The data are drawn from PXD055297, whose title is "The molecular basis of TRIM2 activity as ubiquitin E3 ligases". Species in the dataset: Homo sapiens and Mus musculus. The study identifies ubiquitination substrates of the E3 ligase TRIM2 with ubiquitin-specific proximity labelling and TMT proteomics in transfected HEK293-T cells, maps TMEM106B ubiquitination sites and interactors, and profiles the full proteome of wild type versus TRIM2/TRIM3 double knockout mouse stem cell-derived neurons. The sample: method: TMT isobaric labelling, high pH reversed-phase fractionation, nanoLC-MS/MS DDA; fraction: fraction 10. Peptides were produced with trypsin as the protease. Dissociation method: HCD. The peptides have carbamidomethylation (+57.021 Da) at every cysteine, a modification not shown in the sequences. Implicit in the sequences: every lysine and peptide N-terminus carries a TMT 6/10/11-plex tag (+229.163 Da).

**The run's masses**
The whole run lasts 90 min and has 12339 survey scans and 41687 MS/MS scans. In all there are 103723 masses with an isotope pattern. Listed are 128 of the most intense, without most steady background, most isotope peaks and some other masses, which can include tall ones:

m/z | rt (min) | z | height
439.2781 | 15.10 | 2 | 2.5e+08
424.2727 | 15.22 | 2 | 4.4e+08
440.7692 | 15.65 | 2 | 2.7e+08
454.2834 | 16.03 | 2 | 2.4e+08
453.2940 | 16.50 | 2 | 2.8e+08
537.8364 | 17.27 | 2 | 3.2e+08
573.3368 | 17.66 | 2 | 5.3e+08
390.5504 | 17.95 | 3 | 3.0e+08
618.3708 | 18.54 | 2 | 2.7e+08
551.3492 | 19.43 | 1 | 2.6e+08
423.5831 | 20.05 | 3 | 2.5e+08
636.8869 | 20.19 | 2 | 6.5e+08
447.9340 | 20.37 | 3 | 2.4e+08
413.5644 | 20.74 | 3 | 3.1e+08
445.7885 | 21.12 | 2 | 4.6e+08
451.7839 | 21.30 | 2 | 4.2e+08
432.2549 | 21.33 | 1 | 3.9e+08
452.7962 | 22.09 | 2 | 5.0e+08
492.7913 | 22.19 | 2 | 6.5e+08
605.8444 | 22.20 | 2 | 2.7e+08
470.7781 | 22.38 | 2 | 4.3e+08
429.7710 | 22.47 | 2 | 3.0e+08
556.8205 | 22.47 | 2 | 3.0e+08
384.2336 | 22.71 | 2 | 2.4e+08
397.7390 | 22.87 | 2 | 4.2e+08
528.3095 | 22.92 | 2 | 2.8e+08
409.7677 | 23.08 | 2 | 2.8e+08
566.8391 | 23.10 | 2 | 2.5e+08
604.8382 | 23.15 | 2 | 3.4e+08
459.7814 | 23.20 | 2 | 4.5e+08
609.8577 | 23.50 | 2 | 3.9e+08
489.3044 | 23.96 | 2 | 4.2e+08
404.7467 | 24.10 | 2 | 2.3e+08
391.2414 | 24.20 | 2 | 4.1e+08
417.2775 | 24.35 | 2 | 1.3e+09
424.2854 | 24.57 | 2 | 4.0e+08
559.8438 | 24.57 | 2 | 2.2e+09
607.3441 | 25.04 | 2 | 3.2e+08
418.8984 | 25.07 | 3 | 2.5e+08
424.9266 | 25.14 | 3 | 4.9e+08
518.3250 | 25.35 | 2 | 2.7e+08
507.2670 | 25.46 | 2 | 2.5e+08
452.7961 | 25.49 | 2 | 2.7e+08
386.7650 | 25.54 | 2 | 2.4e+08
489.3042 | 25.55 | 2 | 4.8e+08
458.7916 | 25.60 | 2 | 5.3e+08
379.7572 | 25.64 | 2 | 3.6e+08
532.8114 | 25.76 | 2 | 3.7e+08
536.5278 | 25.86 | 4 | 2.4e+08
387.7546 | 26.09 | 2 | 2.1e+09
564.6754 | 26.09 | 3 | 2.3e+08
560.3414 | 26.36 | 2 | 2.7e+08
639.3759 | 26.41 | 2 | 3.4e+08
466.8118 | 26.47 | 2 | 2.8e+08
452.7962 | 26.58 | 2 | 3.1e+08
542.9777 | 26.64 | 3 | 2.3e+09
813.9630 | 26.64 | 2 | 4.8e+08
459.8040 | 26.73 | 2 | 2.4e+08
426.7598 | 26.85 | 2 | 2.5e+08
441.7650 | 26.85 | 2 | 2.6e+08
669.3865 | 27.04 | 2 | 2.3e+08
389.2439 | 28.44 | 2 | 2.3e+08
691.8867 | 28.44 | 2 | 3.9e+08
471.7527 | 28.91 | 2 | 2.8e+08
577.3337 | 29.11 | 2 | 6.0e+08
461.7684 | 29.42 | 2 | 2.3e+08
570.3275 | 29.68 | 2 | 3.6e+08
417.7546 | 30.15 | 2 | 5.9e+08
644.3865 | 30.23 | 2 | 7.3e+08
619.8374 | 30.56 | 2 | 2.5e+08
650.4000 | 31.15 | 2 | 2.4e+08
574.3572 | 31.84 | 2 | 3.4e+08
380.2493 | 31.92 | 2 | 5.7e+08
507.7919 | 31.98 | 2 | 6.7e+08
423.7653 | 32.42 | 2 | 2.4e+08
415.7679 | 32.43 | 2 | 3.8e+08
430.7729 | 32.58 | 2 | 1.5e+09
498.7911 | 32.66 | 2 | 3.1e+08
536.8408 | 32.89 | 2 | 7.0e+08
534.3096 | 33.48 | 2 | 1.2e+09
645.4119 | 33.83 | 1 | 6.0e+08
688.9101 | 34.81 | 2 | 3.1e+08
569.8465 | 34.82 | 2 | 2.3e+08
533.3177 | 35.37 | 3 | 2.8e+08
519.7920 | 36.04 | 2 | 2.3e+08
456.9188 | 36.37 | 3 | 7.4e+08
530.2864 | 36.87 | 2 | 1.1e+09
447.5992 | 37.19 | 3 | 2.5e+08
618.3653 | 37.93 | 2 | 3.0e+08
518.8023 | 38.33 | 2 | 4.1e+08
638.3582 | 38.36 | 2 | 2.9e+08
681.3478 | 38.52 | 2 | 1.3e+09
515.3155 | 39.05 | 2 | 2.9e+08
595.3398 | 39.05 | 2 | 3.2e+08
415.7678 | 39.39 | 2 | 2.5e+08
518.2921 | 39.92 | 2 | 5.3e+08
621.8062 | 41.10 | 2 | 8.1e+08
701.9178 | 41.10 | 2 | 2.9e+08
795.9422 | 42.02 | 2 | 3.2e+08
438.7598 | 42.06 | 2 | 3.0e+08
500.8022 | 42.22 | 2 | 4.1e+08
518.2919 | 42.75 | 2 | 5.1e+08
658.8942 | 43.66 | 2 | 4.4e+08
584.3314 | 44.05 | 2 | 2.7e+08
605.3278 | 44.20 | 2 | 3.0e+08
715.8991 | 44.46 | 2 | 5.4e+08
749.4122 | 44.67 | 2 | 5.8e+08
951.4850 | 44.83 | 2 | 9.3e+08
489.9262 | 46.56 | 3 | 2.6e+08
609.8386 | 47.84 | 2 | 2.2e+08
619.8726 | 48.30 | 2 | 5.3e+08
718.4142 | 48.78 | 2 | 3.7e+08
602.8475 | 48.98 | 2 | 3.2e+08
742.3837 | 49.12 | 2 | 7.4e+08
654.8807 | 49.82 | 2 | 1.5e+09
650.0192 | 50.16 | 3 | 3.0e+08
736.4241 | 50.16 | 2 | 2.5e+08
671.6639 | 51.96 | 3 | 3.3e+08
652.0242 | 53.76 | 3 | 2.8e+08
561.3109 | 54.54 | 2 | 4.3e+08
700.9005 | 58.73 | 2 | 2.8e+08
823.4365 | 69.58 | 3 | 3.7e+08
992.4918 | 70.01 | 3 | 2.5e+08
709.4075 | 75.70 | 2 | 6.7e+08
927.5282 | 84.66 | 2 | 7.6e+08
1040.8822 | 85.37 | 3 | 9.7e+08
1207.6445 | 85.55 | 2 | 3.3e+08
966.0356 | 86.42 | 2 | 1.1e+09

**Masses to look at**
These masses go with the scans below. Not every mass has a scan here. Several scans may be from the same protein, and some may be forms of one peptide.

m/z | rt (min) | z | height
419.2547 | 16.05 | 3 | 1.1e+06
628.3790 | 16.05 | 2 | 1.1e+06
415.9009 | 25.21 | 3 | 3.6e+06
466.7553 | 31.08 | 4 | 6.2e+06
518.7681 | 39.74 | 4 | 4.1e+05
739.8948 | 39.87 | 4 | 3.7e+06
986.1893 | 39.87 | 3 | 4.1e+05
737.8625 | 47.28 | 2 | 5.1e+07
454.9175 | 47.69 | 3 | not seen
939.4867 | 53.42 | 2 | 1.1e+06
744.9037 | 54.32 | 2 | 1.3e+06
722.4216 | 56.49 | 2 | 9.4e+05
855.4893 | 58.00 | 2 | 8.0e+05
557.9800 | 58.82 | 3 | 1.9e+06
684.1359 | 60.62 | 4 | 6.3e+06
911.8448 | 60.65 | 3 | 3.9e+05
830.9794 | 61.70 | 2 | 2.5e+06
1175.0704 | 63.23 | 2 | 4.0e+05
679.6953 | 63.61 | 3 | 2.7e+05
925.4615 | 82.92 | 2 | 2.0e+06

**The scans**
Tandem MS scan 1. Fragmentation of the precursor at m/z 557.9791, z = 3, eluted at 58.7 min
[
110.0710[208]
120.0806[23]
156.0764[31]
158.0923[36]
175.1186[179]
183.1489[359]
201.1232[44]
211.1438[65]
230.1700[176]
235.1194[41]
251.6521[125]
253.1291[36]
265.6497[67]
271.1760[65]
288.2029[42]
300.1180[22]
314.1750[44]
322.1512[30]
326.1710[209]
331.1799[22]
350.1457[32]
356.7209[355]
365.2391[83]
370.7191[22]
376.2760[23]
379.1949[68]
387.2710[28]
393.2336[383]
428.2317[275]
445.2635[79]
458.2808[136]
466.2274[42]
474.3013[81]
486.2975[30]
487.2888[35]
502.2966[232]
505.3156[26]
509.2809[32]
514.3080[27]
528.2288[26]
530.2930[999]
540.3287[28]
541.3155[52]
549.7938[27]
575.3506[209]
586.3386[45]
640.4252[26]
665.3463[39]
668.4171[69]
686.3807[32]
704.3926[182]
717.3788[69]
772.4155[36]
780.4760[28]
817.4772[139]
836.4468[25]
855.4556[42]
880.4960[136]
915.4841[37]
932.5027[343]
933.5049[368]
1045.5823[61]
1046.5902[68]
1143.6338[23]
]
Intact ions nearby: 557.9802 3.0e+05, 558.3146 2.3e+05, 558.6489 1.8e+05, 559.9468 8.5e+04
Assigned peaks: 175.12: y1 +R, 288.20: y2 +I, 387.27: y3 +V, 474.30: y4 +S, 575.35: y5 +T, 704.39: y6 +E, 817.48: y7 +I, 932.50: y8 +D, 1045.58: y9 +I, 393.23: b1 +Y, 530.29: b2 +H, 265.65: b2^2+, 314.18: b3^2+ +P, 370.72: b4^2+ +I, 855.46: b5 +D, 428.23: b5^2+, 158.09: y1-NH3, 271.18: y2-NH3, 686.38: y6-H2O, 915.48: y8-NH3, 365.24: a1, 502.30: a2, 183.15: internal PI-CO, 211.14: internal PI, 235.12: internal HP, 326.17: internal PID, 110.07: immonium H, 230.17: whole tag, 933.50: y8 iso1, 1046.59: y9 iso1
Suggested sequence: YHPIDIETSVIR
Conf.: firm
Close rivals: none found
Protein: Dip2c protein (Dip2c, B7ZMZ7) (or a close relative)

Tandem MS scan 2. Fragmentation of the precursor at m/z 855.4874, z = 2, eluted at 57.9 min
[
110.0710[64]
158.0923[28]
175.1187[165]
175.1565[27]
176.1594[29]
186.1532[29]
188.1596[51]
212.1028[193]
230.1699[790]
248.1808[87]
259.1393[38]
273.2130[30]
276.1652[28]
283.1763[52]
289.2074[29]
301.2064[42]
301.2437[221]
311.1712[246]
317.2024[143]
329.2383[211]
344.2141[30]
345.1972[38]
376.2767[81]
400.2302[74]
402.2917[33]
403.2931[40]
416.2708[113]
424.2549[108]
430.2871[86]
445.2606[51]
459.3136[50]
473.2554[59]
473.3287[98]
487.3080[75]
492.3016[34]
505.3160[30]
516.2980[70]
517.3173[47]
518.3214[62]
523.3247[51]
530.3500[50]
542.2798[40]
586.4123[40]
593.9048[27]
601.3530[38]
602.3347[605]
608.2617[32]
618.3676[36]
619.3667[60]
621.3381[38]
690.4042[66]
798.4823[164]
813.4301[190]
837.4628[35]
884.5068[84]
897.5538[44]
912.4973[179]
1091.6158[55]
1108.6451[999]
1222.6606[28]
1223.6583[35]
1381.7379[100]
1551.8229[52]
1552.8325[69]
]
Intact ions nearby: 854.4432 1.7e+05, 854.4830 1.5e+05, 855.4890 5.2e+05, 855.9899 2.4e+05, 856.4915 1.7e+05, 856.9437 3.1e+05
Assigned peaks: 175.12: y1 +R, 276.17: y2 +T, 798.48: y7, 897.55: y8 +V, 1108.65: y10 +PN, 1381.74: y13 +SAD, 329.24: b1 +V, 416.27: b2 +S, 487.31: b3 +A, 602.33: b4 +D, 813.43: b6 +PN, 912.50: b7 +V, 1222.66: b10 +PNV, 158.09: y1-NH3, 259.14: y2-NH3, 1091.62: y10-NH3, 301.24: a1, 459.31: a3, 884.51: a7, 212.10: internal PN, 311.17: internal PNV, 424.25: internal PNVI, 523.32: internal PNVIV, 621.34: internal PNVPNV, 230.17: whole tag, 1223.66: b10 iso1
Suggested sequence: VSADPNVPNVIVTR
Conf.: firm
Close rivals: none found
Protein: Rho GDP-dissociation inhibitor 1 (Arhgdia, Q99PT1)

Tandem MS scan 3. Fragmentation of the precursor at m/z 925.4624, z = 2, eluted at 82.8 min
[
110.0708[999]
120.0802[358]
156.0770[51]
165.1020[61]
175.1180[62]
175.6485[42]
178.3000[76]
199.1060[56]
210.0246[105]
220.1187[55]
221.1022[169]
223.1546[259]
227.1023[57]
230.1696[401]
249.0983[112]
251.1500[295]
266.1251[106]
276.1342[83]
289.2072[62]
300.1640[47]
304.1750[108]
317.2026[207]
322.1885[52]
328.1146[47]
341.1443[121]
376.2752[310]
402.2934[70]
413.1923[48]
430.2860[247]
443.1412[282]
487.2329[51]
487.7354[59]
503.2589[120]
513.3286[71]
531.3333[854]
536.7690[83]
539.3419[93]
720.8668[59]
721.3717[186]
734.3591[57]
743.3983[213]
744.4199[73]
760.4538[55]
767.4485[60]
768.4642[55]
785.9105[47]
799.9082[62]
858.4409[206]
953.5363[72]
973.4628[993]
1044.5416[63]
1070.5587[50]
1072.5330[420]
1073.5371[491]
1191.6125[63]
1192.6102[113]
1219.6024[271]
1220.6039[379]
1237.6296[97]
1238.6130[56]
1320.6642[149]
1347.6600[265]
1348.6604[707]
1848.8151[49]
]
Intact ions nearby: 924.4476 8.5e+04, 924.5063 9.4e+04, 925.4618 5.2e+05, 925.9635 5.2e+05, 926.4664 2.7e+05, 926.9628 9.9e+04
Assigned peaks: 156.08: y1 +H, 503.26: y4 +YLA, 317.20: b1 +S, 430.29: b2 +L, 531.33: b3 +T, 858.44: b6 +PDD, 973.46: b7 +D, 1072.53: b8 +V, 1219.60: b9 +F, 1347.66: b10 +Q, 322.19: y3-H2O, 487.74: y8-H2O^2+, 513.33: b3-H2O, 289.21: a1, 402.29: a2, 1044.54: a8, 1191.61: a9, 199.11: internal TP, 276.13: internal FQ, 328.11: internal PDD, 443.14: internal PDDD, 110.07: immonium H, 120.08: immonium F, 230.17: whole tag, 1073.54: b8 iso1, 1220.60: b9 iso1
Suggested sequence: SLTPDDDVFQYLAH
Conf.: firm
Close rivals: none found
Protein: Carboxypeptidase M (CPM, P14384, Homo sapiens)

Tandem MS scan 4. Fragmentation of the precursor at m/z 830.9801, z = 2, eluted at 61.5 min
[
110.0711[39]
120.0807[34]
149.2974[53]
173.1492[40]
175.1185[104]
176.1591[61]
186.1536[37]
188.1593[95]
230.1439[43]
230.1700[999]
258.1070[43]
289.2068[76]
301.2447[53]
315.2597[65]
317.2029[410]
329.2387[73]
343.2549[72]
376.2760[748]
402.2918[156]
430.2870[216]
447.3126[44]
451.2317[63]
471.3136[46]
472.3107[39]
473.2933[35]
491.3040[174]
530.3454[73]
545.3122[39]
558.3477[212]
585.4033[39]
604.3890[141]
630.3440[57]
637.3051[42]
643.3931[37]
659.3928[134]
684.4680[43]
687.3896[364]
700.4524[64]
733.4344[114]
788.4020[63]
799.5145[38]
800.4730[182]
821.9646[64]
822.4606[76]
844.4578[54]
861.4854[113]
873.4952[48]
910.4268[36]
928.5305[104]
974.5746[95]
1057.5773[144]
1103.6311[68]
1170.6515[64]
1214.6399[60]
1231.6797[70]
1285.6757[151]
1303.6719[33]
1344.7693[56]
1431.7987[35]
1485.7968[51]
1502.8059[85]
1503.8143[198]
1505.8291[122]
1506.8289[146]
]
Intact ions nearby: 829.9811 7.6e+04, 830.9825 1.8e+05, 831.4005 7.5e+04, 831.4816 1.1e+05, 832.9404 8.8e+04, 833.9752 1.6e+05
Assigned peaks: 376.28: y1 +K, 491.30: y2 +D, 604.39: y3 +L, 733.43: y4 +E, 861.49: y5 +Q, 974.57: y6 +I, 1103.63: y7 +E, 1231.68: y8 +Q, 1344.77: y9 +I, 317.20: b1 +S, 430.29: b2 +I, 558.35: b3 +Q, 687.39: b4 +E, 800.47: b5 +I, 928.53: b6 +Q, 1057.58: b7 +E, 1170.65: b8 +L, 1285.68: b9 +D, 473.29: y2-H2O, 844.46: y5-NH3, 1214.64: y8-NH3, 289.21: a1, 402.29: a2, 530.35: a3, 659.39: a4, 822.46: precursor-NH3^2+, 258.11: internal QE, 230.17: whole tag
Suggested sequence: SIQEIQELDK
Conf.: firm
Close rivals: none found
Protein: Rho GDP-dissociation inhibitor 1 (Arhgdia, Q99PT1)

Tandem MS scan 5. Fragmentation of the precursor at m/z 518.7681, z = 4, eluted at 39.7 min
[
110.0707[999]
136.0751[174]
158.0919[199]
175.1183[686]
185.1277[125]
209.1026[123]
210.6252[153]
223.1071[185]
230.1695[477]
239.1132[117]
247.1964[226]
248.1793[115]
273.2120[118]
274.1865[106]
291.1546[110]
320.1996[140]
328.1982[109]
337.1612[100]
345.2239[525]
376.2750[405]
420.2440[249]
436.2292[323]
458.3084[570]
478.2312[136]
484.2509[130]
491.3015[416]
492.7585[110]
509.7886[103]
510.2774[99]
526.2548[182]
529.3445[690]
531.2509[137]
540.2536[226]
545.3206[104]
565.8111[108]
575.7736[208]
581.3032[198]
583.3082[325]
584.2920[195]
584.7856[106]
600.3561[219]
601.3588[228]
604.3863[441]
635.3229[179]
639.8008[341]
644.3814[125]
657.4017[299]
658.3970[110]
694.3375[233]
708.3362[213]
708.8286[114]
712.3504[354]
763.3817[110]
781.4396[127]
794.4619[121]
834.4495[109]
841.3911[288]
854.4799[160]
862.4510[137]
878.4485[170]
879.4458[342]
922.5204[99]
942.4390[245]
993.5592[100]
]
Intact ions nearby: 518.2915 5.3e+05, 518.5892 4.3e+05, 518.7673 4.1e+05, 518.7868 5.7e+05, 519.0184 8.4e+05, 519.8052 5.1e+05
Assigned peaks: 175.12: y1 +R, 345.22: y3 +GI, 458.31: y4 +L, 529.34: y5 +A, 657.40: y6 +Q, 794.46: y7 +H, 922.52: y8 +Q, 993.56: y9 +A, 565.81: y10^2+ +H, 420.24: b1 +W[+3.9949], 583.31: b2 +Y, 712.35: b3 +E, 841.39: b4 +E, 942.44: b5 +T, 540.25: b6^2+ +H, 575.77: b7^2+ +A, 639.80: b8^2+ +Q, 708.34: b9^2+ +H, 158.09: y1-NH3, 328.20: y3-NH3, 694.34: b3-H2O, 531.25: b6-H2O^2+, 185.13: internal AL, 209.10: internal HA, 239.11: internal TH, 337.16: internal HAQ, 110.07: immonium H, 136.08: immonium Y, 230.17: whole tag
Suggested sequence: W[+3.9949]YEETHAQHQALGIR
Conf.: good
Close rivals: none found
Protein: Microtubule-associated protein 1S (Map1s, Q8C052)

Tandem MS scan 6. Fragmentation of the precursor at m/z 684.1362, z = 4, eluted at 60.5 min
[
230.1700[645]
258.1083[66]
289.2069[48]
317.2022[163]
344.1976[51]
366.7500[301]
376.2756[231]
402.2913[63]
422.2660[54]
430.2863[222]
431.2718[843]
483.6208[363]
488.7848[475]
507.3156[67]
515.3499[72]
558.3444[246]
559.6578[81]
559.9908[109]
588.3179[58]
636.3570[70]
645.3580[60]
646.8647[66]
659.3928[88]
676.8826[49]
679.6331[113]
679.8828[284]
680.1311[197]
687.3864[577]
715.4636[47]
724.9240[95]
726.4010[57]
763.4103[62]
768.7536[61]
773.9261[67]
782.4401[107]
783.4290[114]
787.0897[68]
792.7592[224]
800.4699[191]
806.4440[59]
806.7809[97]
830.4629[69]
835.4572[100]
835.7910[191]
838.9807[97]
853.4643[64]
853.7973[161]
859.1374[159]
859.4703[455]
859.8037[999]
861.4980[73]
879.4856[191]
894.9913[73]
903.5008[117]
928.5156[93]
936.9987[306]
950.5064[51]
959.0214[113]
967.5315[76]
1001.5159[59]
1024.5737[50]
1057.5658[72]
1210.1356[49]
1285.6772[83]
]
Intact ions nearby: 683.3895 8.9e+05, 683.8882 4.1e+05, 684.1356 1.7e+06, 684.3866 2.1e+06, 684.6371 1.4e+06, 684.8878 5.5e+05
Relative to scan 4, this peptide measures about 1072.57 Da heavier. The peaks in common include scan 4's b1, b2, b3, b4, b5, b7, b9 and y1.
Assigned peaks: 376.28: y1 +K, 366.75: y4^2+ +SLR, 431.27: y5^2+ +E, 488.78: y6^2+ +D, 724.92: y8^2+ +KD, 483.62: y8^3+, 782.44: y9^2+ +D, 838.98: y10^2+ +L, 559.66: y10^3+, 903.50: y11^2+ +E, 967.53: y12^2+ +Q, 645.36: y12^3+, 768.75: y15^3+ +QEI, 806.44: y16^3+ +I, 317.20: b1 +S, 430.29: b2 +I, 558.34: b3 +Q, 687.39: b4 +E, 800.47: b5 +I, 1057.57: b7 +QE, 1285.68: b9 +LD, 879.49: b11^2+ +KD, 937.00: b12^2+ +D, 1001.52: b13^2+ +E, 515.35: y2-NH3, 715.46: y4-NH3, 422.27: y5-H2O^2+, 773.93: y9-NH3^2+, 830.46: y10-NH3^2+, 894.99: y11-NH3^2+, 959.02: y12-NH3^2+, 289.21: a1, 402.29: a2, 659.39: a4, 679.63: precursor-H2O^4+, 679.88: precursor-NH3^4+, 258.11: internal QE, 588.32: internal DKD, 230.17: whole tag, 559.99: y10^3+ iso1, 680.13: precursor-NH3^4+ iso1, 806.78: y16^3+ iso1
Suggested sequence: SIQEIQELDKDDESLRK
Conf.: firm
Close rivals: none found
Protein: Rho GDP-dissociation inhibitor 1 (Arhgdia, Q99PT1)

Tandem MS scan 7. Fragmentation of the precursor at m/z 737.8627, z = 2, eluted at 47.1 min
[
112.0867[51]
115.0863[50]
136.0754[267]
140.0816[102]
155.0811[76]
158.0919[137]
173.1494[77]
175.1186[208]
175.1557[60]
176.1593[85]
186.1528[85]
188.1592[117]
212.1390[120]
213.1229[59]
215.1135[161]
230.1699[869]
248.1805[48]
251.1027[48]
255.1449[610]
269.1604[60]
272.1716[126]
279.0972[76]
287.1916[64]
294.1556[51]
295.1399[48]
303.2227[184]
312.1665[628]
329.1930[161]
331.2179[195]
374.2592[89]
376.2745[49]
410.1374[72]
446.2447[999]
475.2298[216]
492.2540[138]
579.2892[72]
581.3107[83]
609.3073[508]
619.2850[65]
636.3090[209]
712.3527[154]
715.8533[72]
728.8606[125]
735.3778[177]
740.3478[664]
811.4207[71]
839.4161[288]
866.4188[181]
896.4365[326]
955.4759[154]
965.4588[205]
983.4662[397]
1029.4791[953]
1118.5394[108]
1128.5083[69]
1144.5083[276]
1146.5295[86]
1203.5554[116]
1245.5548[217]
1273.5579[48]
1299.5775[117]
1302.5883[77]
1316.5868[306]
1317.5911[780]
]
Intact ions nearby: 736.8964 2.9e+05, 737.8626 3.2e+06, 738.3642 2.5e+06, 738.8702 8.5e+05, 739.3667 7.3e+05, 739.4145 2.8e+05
Assigned peaks: 175.12: y1 +R, 272.17: y2 +P, 329.19: y3 +G, 492.25: y4 +Y, 579.29: y5 +S, 636.31: y6 +G, 735.38: y7 +V, 866.42: y8 +M, 1029.48: y9 +Y, 1144.51: y10 +D, 331.22: b1 +T, 446.24: b2 +D, 609.31: b3 +Y, 740.35: b4 +M, 839.42: b5 +V, 896.44: b6 +G, 983.47: b7 +S, 1146.53: b8 +Y, 1203.56: b9 +G, 158.09: y1-NH3, 255.14: y2-NH3, 312.17: y3-NH3, 475.23: y4-NH3, 619.29: y6-NH3, 965.46: b7-H2O, 303.22: a1, 581.31: a3, 712.35: a4, 811.42: a5, 955.48: a7, 1118.54: a8, 728.86: precursor-H2O^2+, 155.08: internal GP, 251.10: internal SY, 279.10: internal DY, 410.14: internal DYM, 112.09: immonium R-NH3, 136.08: immonium Y, 230.17: whole tag
Suggested sequence: TDYMVGSYGPR
Conf.: firm
Close rivals: none found
Protein: Rho GDP-dissociation inhibitor 1 (Arhgdia, Q99PT1)

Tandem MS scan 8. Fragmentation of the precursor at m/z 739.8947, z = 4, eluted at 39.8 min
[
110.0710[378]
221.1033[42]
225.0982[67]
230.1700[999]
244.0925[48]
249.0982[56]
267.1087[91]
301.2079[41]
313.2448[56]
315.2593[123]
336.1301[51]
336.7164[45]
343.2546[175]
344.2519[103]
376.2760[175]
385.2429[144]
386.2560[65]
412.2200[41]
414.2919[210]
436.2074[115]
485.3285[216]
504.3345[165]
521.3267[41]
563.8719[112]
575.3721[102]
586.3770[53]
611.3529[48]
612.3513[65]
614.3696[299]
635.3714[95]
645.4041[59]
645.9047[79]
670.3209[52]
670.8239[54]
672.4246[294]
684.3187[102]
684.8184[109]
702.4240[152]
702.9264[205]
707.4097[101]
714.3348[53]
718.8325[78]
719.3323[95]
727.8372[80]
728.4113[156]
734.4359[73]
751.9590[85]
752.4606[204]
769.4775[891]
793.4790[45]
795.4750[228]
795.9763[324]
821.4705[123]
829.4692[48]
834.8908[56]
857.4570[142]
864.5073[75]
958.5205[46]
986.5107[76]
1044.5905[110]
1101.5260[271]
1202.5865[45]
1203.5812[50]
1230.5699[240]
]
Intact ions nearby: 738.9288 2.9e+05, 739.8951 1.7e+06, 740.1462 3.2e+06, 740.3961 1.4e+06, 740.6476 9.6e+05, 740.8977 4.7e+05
Assigned peaks: 376.28: y1 +K, 504.33: y2 +Q, 575.37: y3 +A, 672.42: y4 +P, 336.72: y4^2+, 769.48: y5 +P, 385.24: y5^2+, 563.87: y6^2+ +K, 645.40: y7^2+ +Y, 702.42: y8^2+ +N, 751.96: y9^2+ +V, 795.48: y10^2+ +S, 343.25: b1 +I, 414.29: b2 +A, 485.33: b3 +A, 614.37: b4 +E, 728.41: b5 +N, 857.46: b6 +E, 1101.53: b8 +ED, 1230.57: b9 +E, 684.32: b10^2+ +H, 727.84: b11^2+ +S, 718.83: b11-H2O^2+, 315.26: a1, 586.38: a4, 225.10: internal HS, 244.09: internal EN, 249.10: internal EH-H2O, 267.11: internal EH, 521.33: internal YK, 635.37: internal NYK, 734.44: internal VNYK, 110.07: immonium H, 230.17: whole tag, 645.90: y7^2+ iso1, 684.82: b10^2+ iso1, 702.93: y8^2+ iso1, 719.33: b11-H2O^2+ iso1, 795.98: y10^2+ iso1
Suggested sequence: IAAENEEDEHSVNYKPPAQK
Conf.: firm
Close rivals: none found
Protein: Rho GDP-dissociation inhibitor 1 (Arhgdia, Q99PT1)

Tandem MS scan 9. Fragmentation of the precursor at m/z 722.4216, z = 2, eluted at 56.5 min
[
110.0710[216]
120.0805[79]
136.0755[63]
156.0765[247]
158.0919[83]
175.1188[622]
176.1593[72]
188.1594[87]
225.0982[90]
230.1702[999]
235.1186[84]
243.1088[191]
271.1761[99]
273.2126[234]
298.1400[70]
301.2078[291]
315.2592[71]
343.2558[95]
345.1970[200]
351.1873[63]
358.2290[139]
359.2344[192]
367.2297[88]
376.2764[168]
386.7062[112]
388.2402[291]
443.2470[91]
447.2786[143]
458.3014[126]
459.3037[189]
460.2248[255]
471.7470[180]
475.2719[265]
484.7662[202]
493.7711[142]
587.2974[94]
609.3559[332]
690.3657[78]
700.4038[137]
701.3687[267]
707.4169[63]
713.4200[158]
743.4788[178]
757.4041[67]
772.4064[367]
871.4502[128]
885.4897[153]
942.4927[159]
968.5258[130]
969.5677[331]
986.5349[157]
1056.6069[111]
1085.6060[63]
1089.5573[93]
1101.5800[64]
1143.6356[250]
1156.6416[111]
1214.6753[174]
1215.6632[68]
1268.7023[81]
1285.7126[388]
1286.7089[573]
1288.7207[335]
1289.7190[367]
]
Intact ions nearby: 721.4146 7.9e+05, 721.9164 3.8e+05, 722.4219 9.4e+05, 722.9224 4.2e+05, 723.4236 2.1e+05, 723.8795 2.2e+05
Assigned peaks: 175.12: y1 +R, 743.48: y7, 969.57: y9 +PE, 1056.61: y10 +S, 1143.64: y11 +S, 301.21: b1 +A, 388.24: b2 +S, 475.27: b3 +S, 701.37: b5 +PE, 772.41: b6 +A, 885.49: b7 +L, 986.53: b8 +T, 1085.61: b9 +V, 1156.64: b10 +A, 158.09: y1-NH3, 271.18: y2-NH3, 968.53: b8-H2O, 273.21: a1, 447.28: a3, 713.42: precursor-H2O^2+, 298.14: internal PEA, 230.17: whole tag
Suggested sequence: ASSPEALTVAIR
Conf.: firm
Close rivals: none found
Protein: Dip2c protein (Dip2c, B7ZMZ7) (or a close relative)

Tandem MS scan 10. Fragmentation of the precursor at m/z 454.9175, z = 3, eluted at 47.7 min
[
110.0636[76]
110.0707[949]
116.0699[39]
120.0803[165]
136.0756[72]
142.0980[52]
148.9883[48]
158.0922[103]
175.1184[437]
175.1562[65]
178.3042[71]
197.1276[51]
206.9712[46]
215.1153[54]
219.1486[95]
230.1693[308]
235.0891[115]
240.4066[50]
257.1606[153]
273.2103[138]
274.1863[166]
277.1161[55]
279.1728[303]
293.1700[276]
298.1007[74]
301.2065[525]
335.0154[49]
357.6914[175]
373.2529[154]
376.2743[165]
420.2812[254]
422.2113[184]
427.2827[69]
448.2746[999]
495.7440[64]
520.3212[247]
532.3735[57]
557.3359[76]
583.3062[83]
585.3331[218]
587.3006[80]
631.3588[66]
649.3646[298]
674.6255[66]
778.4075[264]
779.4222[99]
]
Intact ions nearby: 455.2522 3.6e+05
Assigned peaks: 175.12: y1 +R, 274.19: y2 +V, 373.25: y3 +V, 520.32: y4 +F, 649.36: y5 +E, 778.41: y6 +E, 301.21: b1 +A, 448.27: b2 +F, 585.33: b3 +H, 293.17: b3^2+, 357.69: b4^2+ +E, 422.21: b5^2+ +E, 495.74: b6^2+ +F, 158.09: y1-NH3, 257.16: y2-NH3, 631.36: y5-H2O, 273.21: a1, 420.28: a2, 557.34: a3, 277.12: internal EF, 110.07: immonium H, 120.08: immonium F, 230.17: whole tag
Suggested sequence: AFHEEFVVR
Conf.: firm
Close rivals: none found
Protein: RNA-binding protein FXR1 (Fxr1, Q61584)

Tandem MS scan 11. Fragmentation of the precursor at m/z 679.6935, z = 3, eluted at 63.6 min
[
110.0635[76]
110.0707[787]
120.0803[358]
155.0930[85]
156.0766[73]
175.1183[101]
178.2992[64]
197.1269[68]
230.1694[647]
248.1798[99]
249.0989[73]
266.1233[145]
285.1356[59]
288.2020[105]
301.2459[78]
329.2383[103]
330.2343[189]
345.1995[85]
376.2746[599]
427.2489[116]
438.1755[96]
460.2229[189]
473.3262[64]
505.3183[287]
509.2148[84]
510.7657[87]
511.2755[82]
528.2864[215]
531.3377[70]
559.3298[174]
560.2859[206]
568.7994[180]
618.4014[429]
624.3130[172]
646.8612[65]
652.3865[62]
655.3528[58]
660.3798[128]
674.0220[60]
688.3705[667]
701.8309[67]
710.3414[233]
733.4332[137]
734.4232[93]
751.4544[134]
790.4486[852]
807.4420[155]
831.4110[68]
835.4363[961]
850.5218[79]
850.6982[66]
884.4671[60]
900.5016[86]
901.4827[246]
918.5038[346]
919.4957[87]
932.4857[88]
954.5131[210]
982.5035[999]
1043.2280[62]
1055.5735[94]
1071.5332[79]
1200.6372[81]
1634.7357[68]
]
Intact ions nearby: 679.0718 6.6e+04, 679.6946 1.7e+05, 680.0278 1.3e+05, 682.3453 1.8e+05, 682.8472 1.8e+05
Assigned peaks: 376.27: y1 +K, 505.32: y2 +E, 618.40: y3 +I, 733.43: y4 +D, 790.45: y5 +G, 918.50: y6 +Q, 1055.57: y7 +H, 528.29: y7^2+, 329.24: b1 +V, 559.33: b3 +TE, 688.37: b4 +E, 835.44: b5 +F, 982.50: b6 +F, 560.29: b7^2+ +H, 624.31: b8^2+ +Q, 710.34: b10^2+ +GD, 831.41: b12^2+ +IE, 900.50: y6-H2O, 901.48: y6-NH3, 701.83: b10-NH3^2+, 301.25: a1, 531.34: a3, 660.38: a4, 807.44: a5, 954.51: a6, 674.02: precursor-NH3^3+, 266.12: internal HQ, 285.14: internal FH, 438.18: internal HQGD, 110.07: immonium H, 120.08: immonium F, 230.17: whole tag
Suggested sequence: VTEEFFHQGDIEK
Conf.: firm
Close rivals: none found
Protein: High affinity 3',5'-cyclic-AMP phosphodiesterase 7A (Pde7a, P70453)

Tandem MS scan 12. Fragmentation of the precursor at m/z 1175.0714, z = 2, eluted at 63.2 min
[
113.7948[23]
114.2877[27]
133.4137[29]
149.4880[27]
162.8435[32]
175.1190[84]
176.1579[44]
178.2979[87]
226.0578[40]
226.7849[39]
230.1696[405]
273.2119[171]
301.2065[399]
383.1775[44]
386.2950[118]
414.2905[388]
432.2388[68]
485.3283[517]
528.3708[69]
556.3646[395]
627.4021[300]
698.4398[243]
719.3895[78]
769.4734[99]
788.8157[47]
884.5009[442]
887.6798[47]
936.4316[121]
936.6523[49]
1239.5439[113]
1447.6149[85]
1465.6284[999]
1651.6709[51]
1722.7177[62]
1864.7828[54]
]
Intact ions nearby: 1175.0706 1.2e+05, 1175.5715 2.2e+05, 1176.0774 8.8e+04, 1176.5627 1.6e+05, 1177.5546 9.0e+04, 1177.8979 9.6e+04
Assigned peaks: 175.12: y1 +R, 432.24: y3 +AW, 936.43: y8, 1239.54: y11 +SSE, 1465.63: y13 +PE, 1722.72: y16 +AAD, 1864.78: y18 +AA, 301.21: b1 +A, 414.29: b2 +L, 485.33: b3 +A, 556.36: b4 +A, 627.40: b5 +A, 698.44: b6 +A, 769.47: b7 +A, 884.50: b8 +D, 1447.61: y13-H2O, 273.21: a1, 386.30: a2, 528.37: a4, 230.17: whole tag
Suggested sequence: ALAAAAADPESSESGCSLAWR
Conf.: firm
Close rivals: none found
Protein: Long-chain fatty acid transport protein 3 (Slc27a3, O88561)

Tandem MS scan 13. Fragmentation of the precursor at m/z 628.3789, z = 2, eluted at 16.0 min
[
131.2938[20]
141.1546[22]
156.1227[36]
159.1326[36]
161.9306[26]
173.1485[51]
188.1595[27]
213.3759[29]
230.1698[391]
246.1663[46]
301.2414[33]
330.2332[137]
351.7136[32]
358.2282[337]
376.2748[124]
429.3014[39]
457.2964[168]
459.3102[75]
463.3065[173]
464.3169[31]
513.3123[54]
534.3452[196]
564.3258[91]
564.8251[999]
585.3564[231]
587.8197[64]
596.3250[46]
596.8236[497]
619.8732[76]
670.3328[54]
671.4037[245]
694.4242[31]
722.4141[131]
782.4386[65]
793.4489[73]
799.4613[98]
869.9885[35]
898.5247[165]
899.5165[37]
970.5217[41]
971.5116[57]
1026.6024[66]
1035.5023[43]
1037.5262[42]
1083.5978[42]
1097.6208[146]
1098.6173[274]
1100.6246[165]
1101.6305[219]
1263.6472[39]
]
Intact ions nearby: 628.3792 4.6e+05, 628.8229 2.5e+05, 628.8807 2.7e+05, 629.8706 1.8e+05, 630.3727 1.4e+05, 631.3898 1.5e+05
Assigned peaks: 376.27: y1 +K, 463.31: y2 +S, 534.35: y3 +A, 671.40: y4 +H, 799.46: y5 +Q, 898.52: y6 +V, 358.23: b1 +Q, 457.30: b2 +V, 585.36: b3 +Q, 722.41: b4 +H, 793.45: b5 +A, 782.44: y5-NH3, 330.23: a1, 429.30: a2, 230.17: whole tag
Suggested sequence: QVQHASK
Conf.: firm
Close rivals: none found
Protein: ADP/ATP translocase 1 (Slc25a4, P48962) (or a close relative)

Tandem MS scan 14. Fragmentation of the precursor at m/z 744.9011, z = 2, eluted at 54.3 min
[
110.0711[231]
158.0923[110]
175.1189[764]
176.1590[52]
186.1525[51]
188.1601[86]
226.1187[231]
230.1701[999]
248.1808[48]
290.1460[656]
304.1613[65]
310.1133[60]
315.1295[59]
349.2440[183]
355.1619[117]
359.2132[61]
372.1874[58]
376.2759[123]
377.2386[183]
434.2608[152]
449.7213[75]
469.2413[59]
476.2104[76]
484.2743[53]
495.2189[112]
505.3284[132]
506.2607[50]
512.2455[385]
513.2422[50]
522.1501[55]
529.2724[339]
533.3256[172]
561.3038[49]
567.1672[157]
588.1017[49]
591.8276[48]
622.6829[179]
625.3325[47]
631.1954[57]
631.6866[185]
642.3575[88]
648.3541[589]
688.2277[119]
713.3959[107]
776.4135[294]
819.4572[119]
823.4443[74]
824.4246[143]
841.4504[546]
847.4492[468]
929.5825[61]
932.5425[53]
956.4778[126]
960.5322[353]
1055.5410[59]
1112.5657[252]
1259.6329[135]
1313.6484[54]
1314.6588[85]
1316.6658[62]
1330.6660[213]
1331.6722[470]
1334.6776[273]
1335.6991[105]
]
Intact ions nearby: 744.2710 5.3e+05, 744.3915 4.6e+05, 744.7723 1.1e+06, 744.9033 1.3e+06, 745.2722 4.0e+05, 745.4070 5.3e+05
Assigned peaks: 175.12: y1 +R, 304.16: y2 +E, 529.27: y4 +PQ, 642.36: y5 +L, 713.40: y6 +A, 841.45: y7 +Q, 956.48: y8 +D, 1055.54: y9 +V, 1112.57: y10 +G, 377.24: b1 +F, 434.26: b2 +G, 533.33: b3 +V, 648.35: b4 +D, 776.41: b5 +Q, 847.45: b6 +A, 960.53: b7 +L, 158.09: y1-NH3, 512.25: y4-NH3, 625.33: y5-NH3, 823.44: y7-H2O, 824.42: y7-NH3, 349.24: a1, 505.33: a3, 819.46: a6, 932.54: a7, 226.12: internal PQ, 315.13: internal DQA, 355.16: internal PQE, 230.17: whole tag
Suggested sequence: FGVDQALPQER
Conf.: firm
Close rivals: none found
Protein: Dip2c protein (Dip2c, B7ZMZ7)

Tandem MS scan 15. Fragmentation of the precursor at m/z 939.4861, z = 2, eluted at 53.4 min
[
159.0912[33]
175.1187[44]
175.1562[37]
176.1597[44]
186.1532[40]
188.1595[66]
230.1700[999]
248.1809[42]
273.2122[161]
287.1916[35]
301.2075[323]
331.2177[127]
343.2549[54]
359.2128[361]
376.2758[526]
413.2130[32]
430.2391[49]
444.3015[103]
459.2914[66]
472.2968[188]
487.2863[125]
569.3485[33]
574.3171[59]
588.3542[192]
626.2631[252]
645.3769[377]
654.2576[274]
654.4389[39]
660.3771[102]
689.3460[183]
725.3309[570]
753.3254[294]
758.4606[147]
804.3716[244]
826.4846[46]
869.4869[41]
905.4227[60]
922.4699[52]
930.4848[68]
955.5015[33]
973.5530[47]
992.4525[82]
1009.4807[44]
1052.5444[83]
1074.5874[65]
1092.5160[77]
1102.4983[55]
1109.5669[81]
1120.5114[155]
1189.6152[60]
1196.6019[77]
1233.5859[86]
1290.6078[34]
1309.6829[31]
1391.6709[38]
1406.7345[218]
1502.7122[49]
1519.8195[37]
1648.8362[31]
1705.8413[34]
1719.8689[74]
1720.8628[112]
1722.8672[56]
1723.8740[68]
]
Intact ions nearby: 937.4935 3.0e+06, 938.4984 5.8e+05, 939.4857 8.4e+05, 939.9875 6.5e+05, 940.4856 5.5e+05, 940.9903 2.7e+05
Assigned peaks: 376.28: y1 +K, 588.35: y3 +PD, 645.38: y4 +G, 758.46: y5 +L, 973.55: y7 +SQ, 1074.59: y8 +T, 1189.62: y9 +D, 1391.67: y11 +SD, 301.21: b1 +A, 487.29: b2 +W, 574.32: b3 +S, 689.35: b4 +D, 804.37: b5 +D, 905.42: b6 +T, 992.45: b7 +S, 1120.51: b8 +Q, 1233.59: b9 +L, 1290.61: b10 +G, 869.49: y6-NH3, 1102.50: b8-H2O, 273.21: a1, 459.29: a2, 1092.52: a8, 930.48: precursor-H2O^2+, 159.09: immonium W, 230.17: whole tag
Suggested sequence: AWSDDTSQLGPDK
Conf.: firm
Close rivals: none found
Protein: General transcription factor IIH subunit 4 (Gtf2h4, O70422)

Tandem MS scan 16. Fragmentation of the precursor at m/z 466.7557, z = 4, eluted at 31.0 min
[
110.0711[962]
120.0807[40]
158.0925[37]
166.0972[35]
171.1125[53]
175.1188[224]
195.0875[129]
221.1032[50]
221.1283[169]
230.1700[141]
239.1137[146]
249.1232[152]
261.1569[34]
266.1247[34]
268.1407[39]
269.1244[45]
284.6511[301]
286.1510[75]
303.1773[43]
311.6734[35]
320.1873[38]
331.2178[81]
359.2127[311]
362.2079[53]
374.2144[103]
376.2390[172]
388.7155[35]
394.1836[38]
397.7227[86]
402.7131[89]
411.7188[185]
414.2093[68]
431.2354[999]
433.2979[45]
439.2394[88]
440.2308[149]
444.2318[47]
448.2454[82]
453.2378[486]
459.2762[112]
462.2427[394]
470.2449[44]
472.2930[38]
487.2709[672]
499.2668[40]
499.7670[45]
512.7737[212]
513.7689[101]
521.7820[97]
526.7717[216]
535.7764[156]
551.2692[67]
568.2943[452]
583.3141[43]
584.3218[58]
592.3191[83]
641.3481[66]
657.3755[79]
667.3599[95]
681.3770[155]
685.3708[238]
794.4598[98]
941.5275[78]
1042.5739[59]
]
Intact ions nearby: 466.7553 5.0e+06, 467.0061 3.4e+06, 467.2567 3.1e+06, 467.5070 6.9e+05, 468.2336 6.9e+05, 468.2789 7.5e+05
Assigned peaks: 175.12: y1 +R, 303.18: y2 +Q, 374.21: y3 +A, 431.24: y4 +G, 568.29: y5 +H, 284.65: y5^2+, 681.38: y6 +I, 794.46: y7 +L, 941.53: y8 +F, 1042.57: y9 +T, 359.21: b1 +E, 487.27: b2 +Q, 584.32: b3 +P, 685.37: b4 +T, 411.72: b5^2+ +H, 462.24: b6^2+ +T, 535.78: b7^2+ +F, 592.32: b8^2+ +L, 158.09: y1-NH3, 286.15: y2-NH3, 414.21: y4-NH3, 551.27: y5-NH3, 470.24: b2-NH3, 667.36: b4-H2O, 402.71: b5-H2O^2+, 453.24: b6-H2O^2+, 526.77: b7-H2O^2+, 583.31: b8-H2O^2+, 331.22: a1, 459.28: a2, 657.38: a4, 195.09: internal HG, 221.10: internal TH-H2O, 221.13: internal TF-CO, 239.11: internal TH, 249.12: internal TF, 266.12: internal HGA, 362.21: internal TFL, 394.18: internal HGAQ, 499.27: internal HTFL, 110.07: immonium H, 120.08: immonium F, 230.17: whole tag
Suggested sequence: EQPTHTFLIHGAQR
Conf.: firm
Close rivals: none found
Protein: Long-chain fatty acid transport protein 3 (Slc27a3, O88561)

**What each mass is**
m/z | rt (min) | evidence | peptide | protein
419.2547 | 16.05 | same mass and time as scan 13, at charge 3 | QVQHASK | Slc25a4 (or a close relative)
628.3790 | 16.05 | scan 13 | QVQHASK | Slc25a4 (or a close relative)
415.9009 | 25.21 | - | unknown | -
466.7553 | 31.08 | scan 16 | EQPTHTFLIHGAQR | Slc27a3
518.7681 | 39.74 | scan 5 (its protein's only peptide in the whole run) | W[+3.9949]YEETHAQHQALGIR | Map1s (rests on one peptide)
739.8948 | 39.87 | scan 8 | IAAENEEDEHSVNYKPPAQK | Arhgdia
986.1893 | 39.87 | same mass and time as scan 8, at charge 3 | IAAENEEDEHSVNYKPPAQK | Arhgdia
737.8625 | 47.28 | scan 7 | TDYMVGSYGPR | Arhgdia
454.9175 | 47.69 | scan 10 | AFHEEFVVR | Fxr1
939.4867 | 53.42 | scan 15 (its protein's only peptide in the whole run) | AWSDDTSQLGPDK | Gtf2h4 (rests on one peptide)
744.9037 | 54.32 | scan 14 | FGVDQALPQER | Dip2c
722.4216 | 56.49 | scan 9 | ASSPEALTVAIR | Dip2c (or a close relative)
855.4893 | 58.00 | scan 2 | VSADPNVPNVIVTR | Arhgdia
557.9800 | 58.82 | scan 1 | YHPIDIETSVIR | Dip2c (or a close relative)
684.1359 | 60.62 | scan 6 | SIQEIQELDKDDESLRK | Arhgdia
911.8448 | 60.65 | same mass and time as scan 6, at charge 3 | SIQEIQELDKDDESLRK | Arhgdia
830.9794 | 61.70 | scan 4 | SIQEIQELDK | Arhgdia
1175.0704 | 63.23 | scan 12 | ALAAAAADPESSESGCSLAWR | Slc27a3
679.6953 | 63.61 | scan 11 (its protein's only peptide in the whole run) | VTEEFFHQGDIEK | Pde7a (rests on one peptide)
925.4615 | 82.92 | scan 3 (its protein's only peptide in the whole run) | SLTPDDDVFQYLAH | CPM (rests on one peptide)

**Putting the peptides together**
- Scans 1, 9 and 14: 3 peptides of Dip2c protein (Dip2c, B7ZMZ7). These scans cover residues 108-118, 623-634 and 1425-1436 of its 1527 residues. 2 of the peptides could also come from a close relative.
- Scans 2, 4, 6, 7 and 8: 5 peptides of Rho GDP-dissociation inhibitor 1 (Arhgdia, Q99PT1). These scans cover residues 14-50, 61-74 and 142-152 of its 204 residues.
- Scans 12 and 16: 2 peptides of Long-chain fatty acid transport protein 3 (Slc27a3, O88561). These scans cover residues 50-70 and 77-90 of its 667 residues.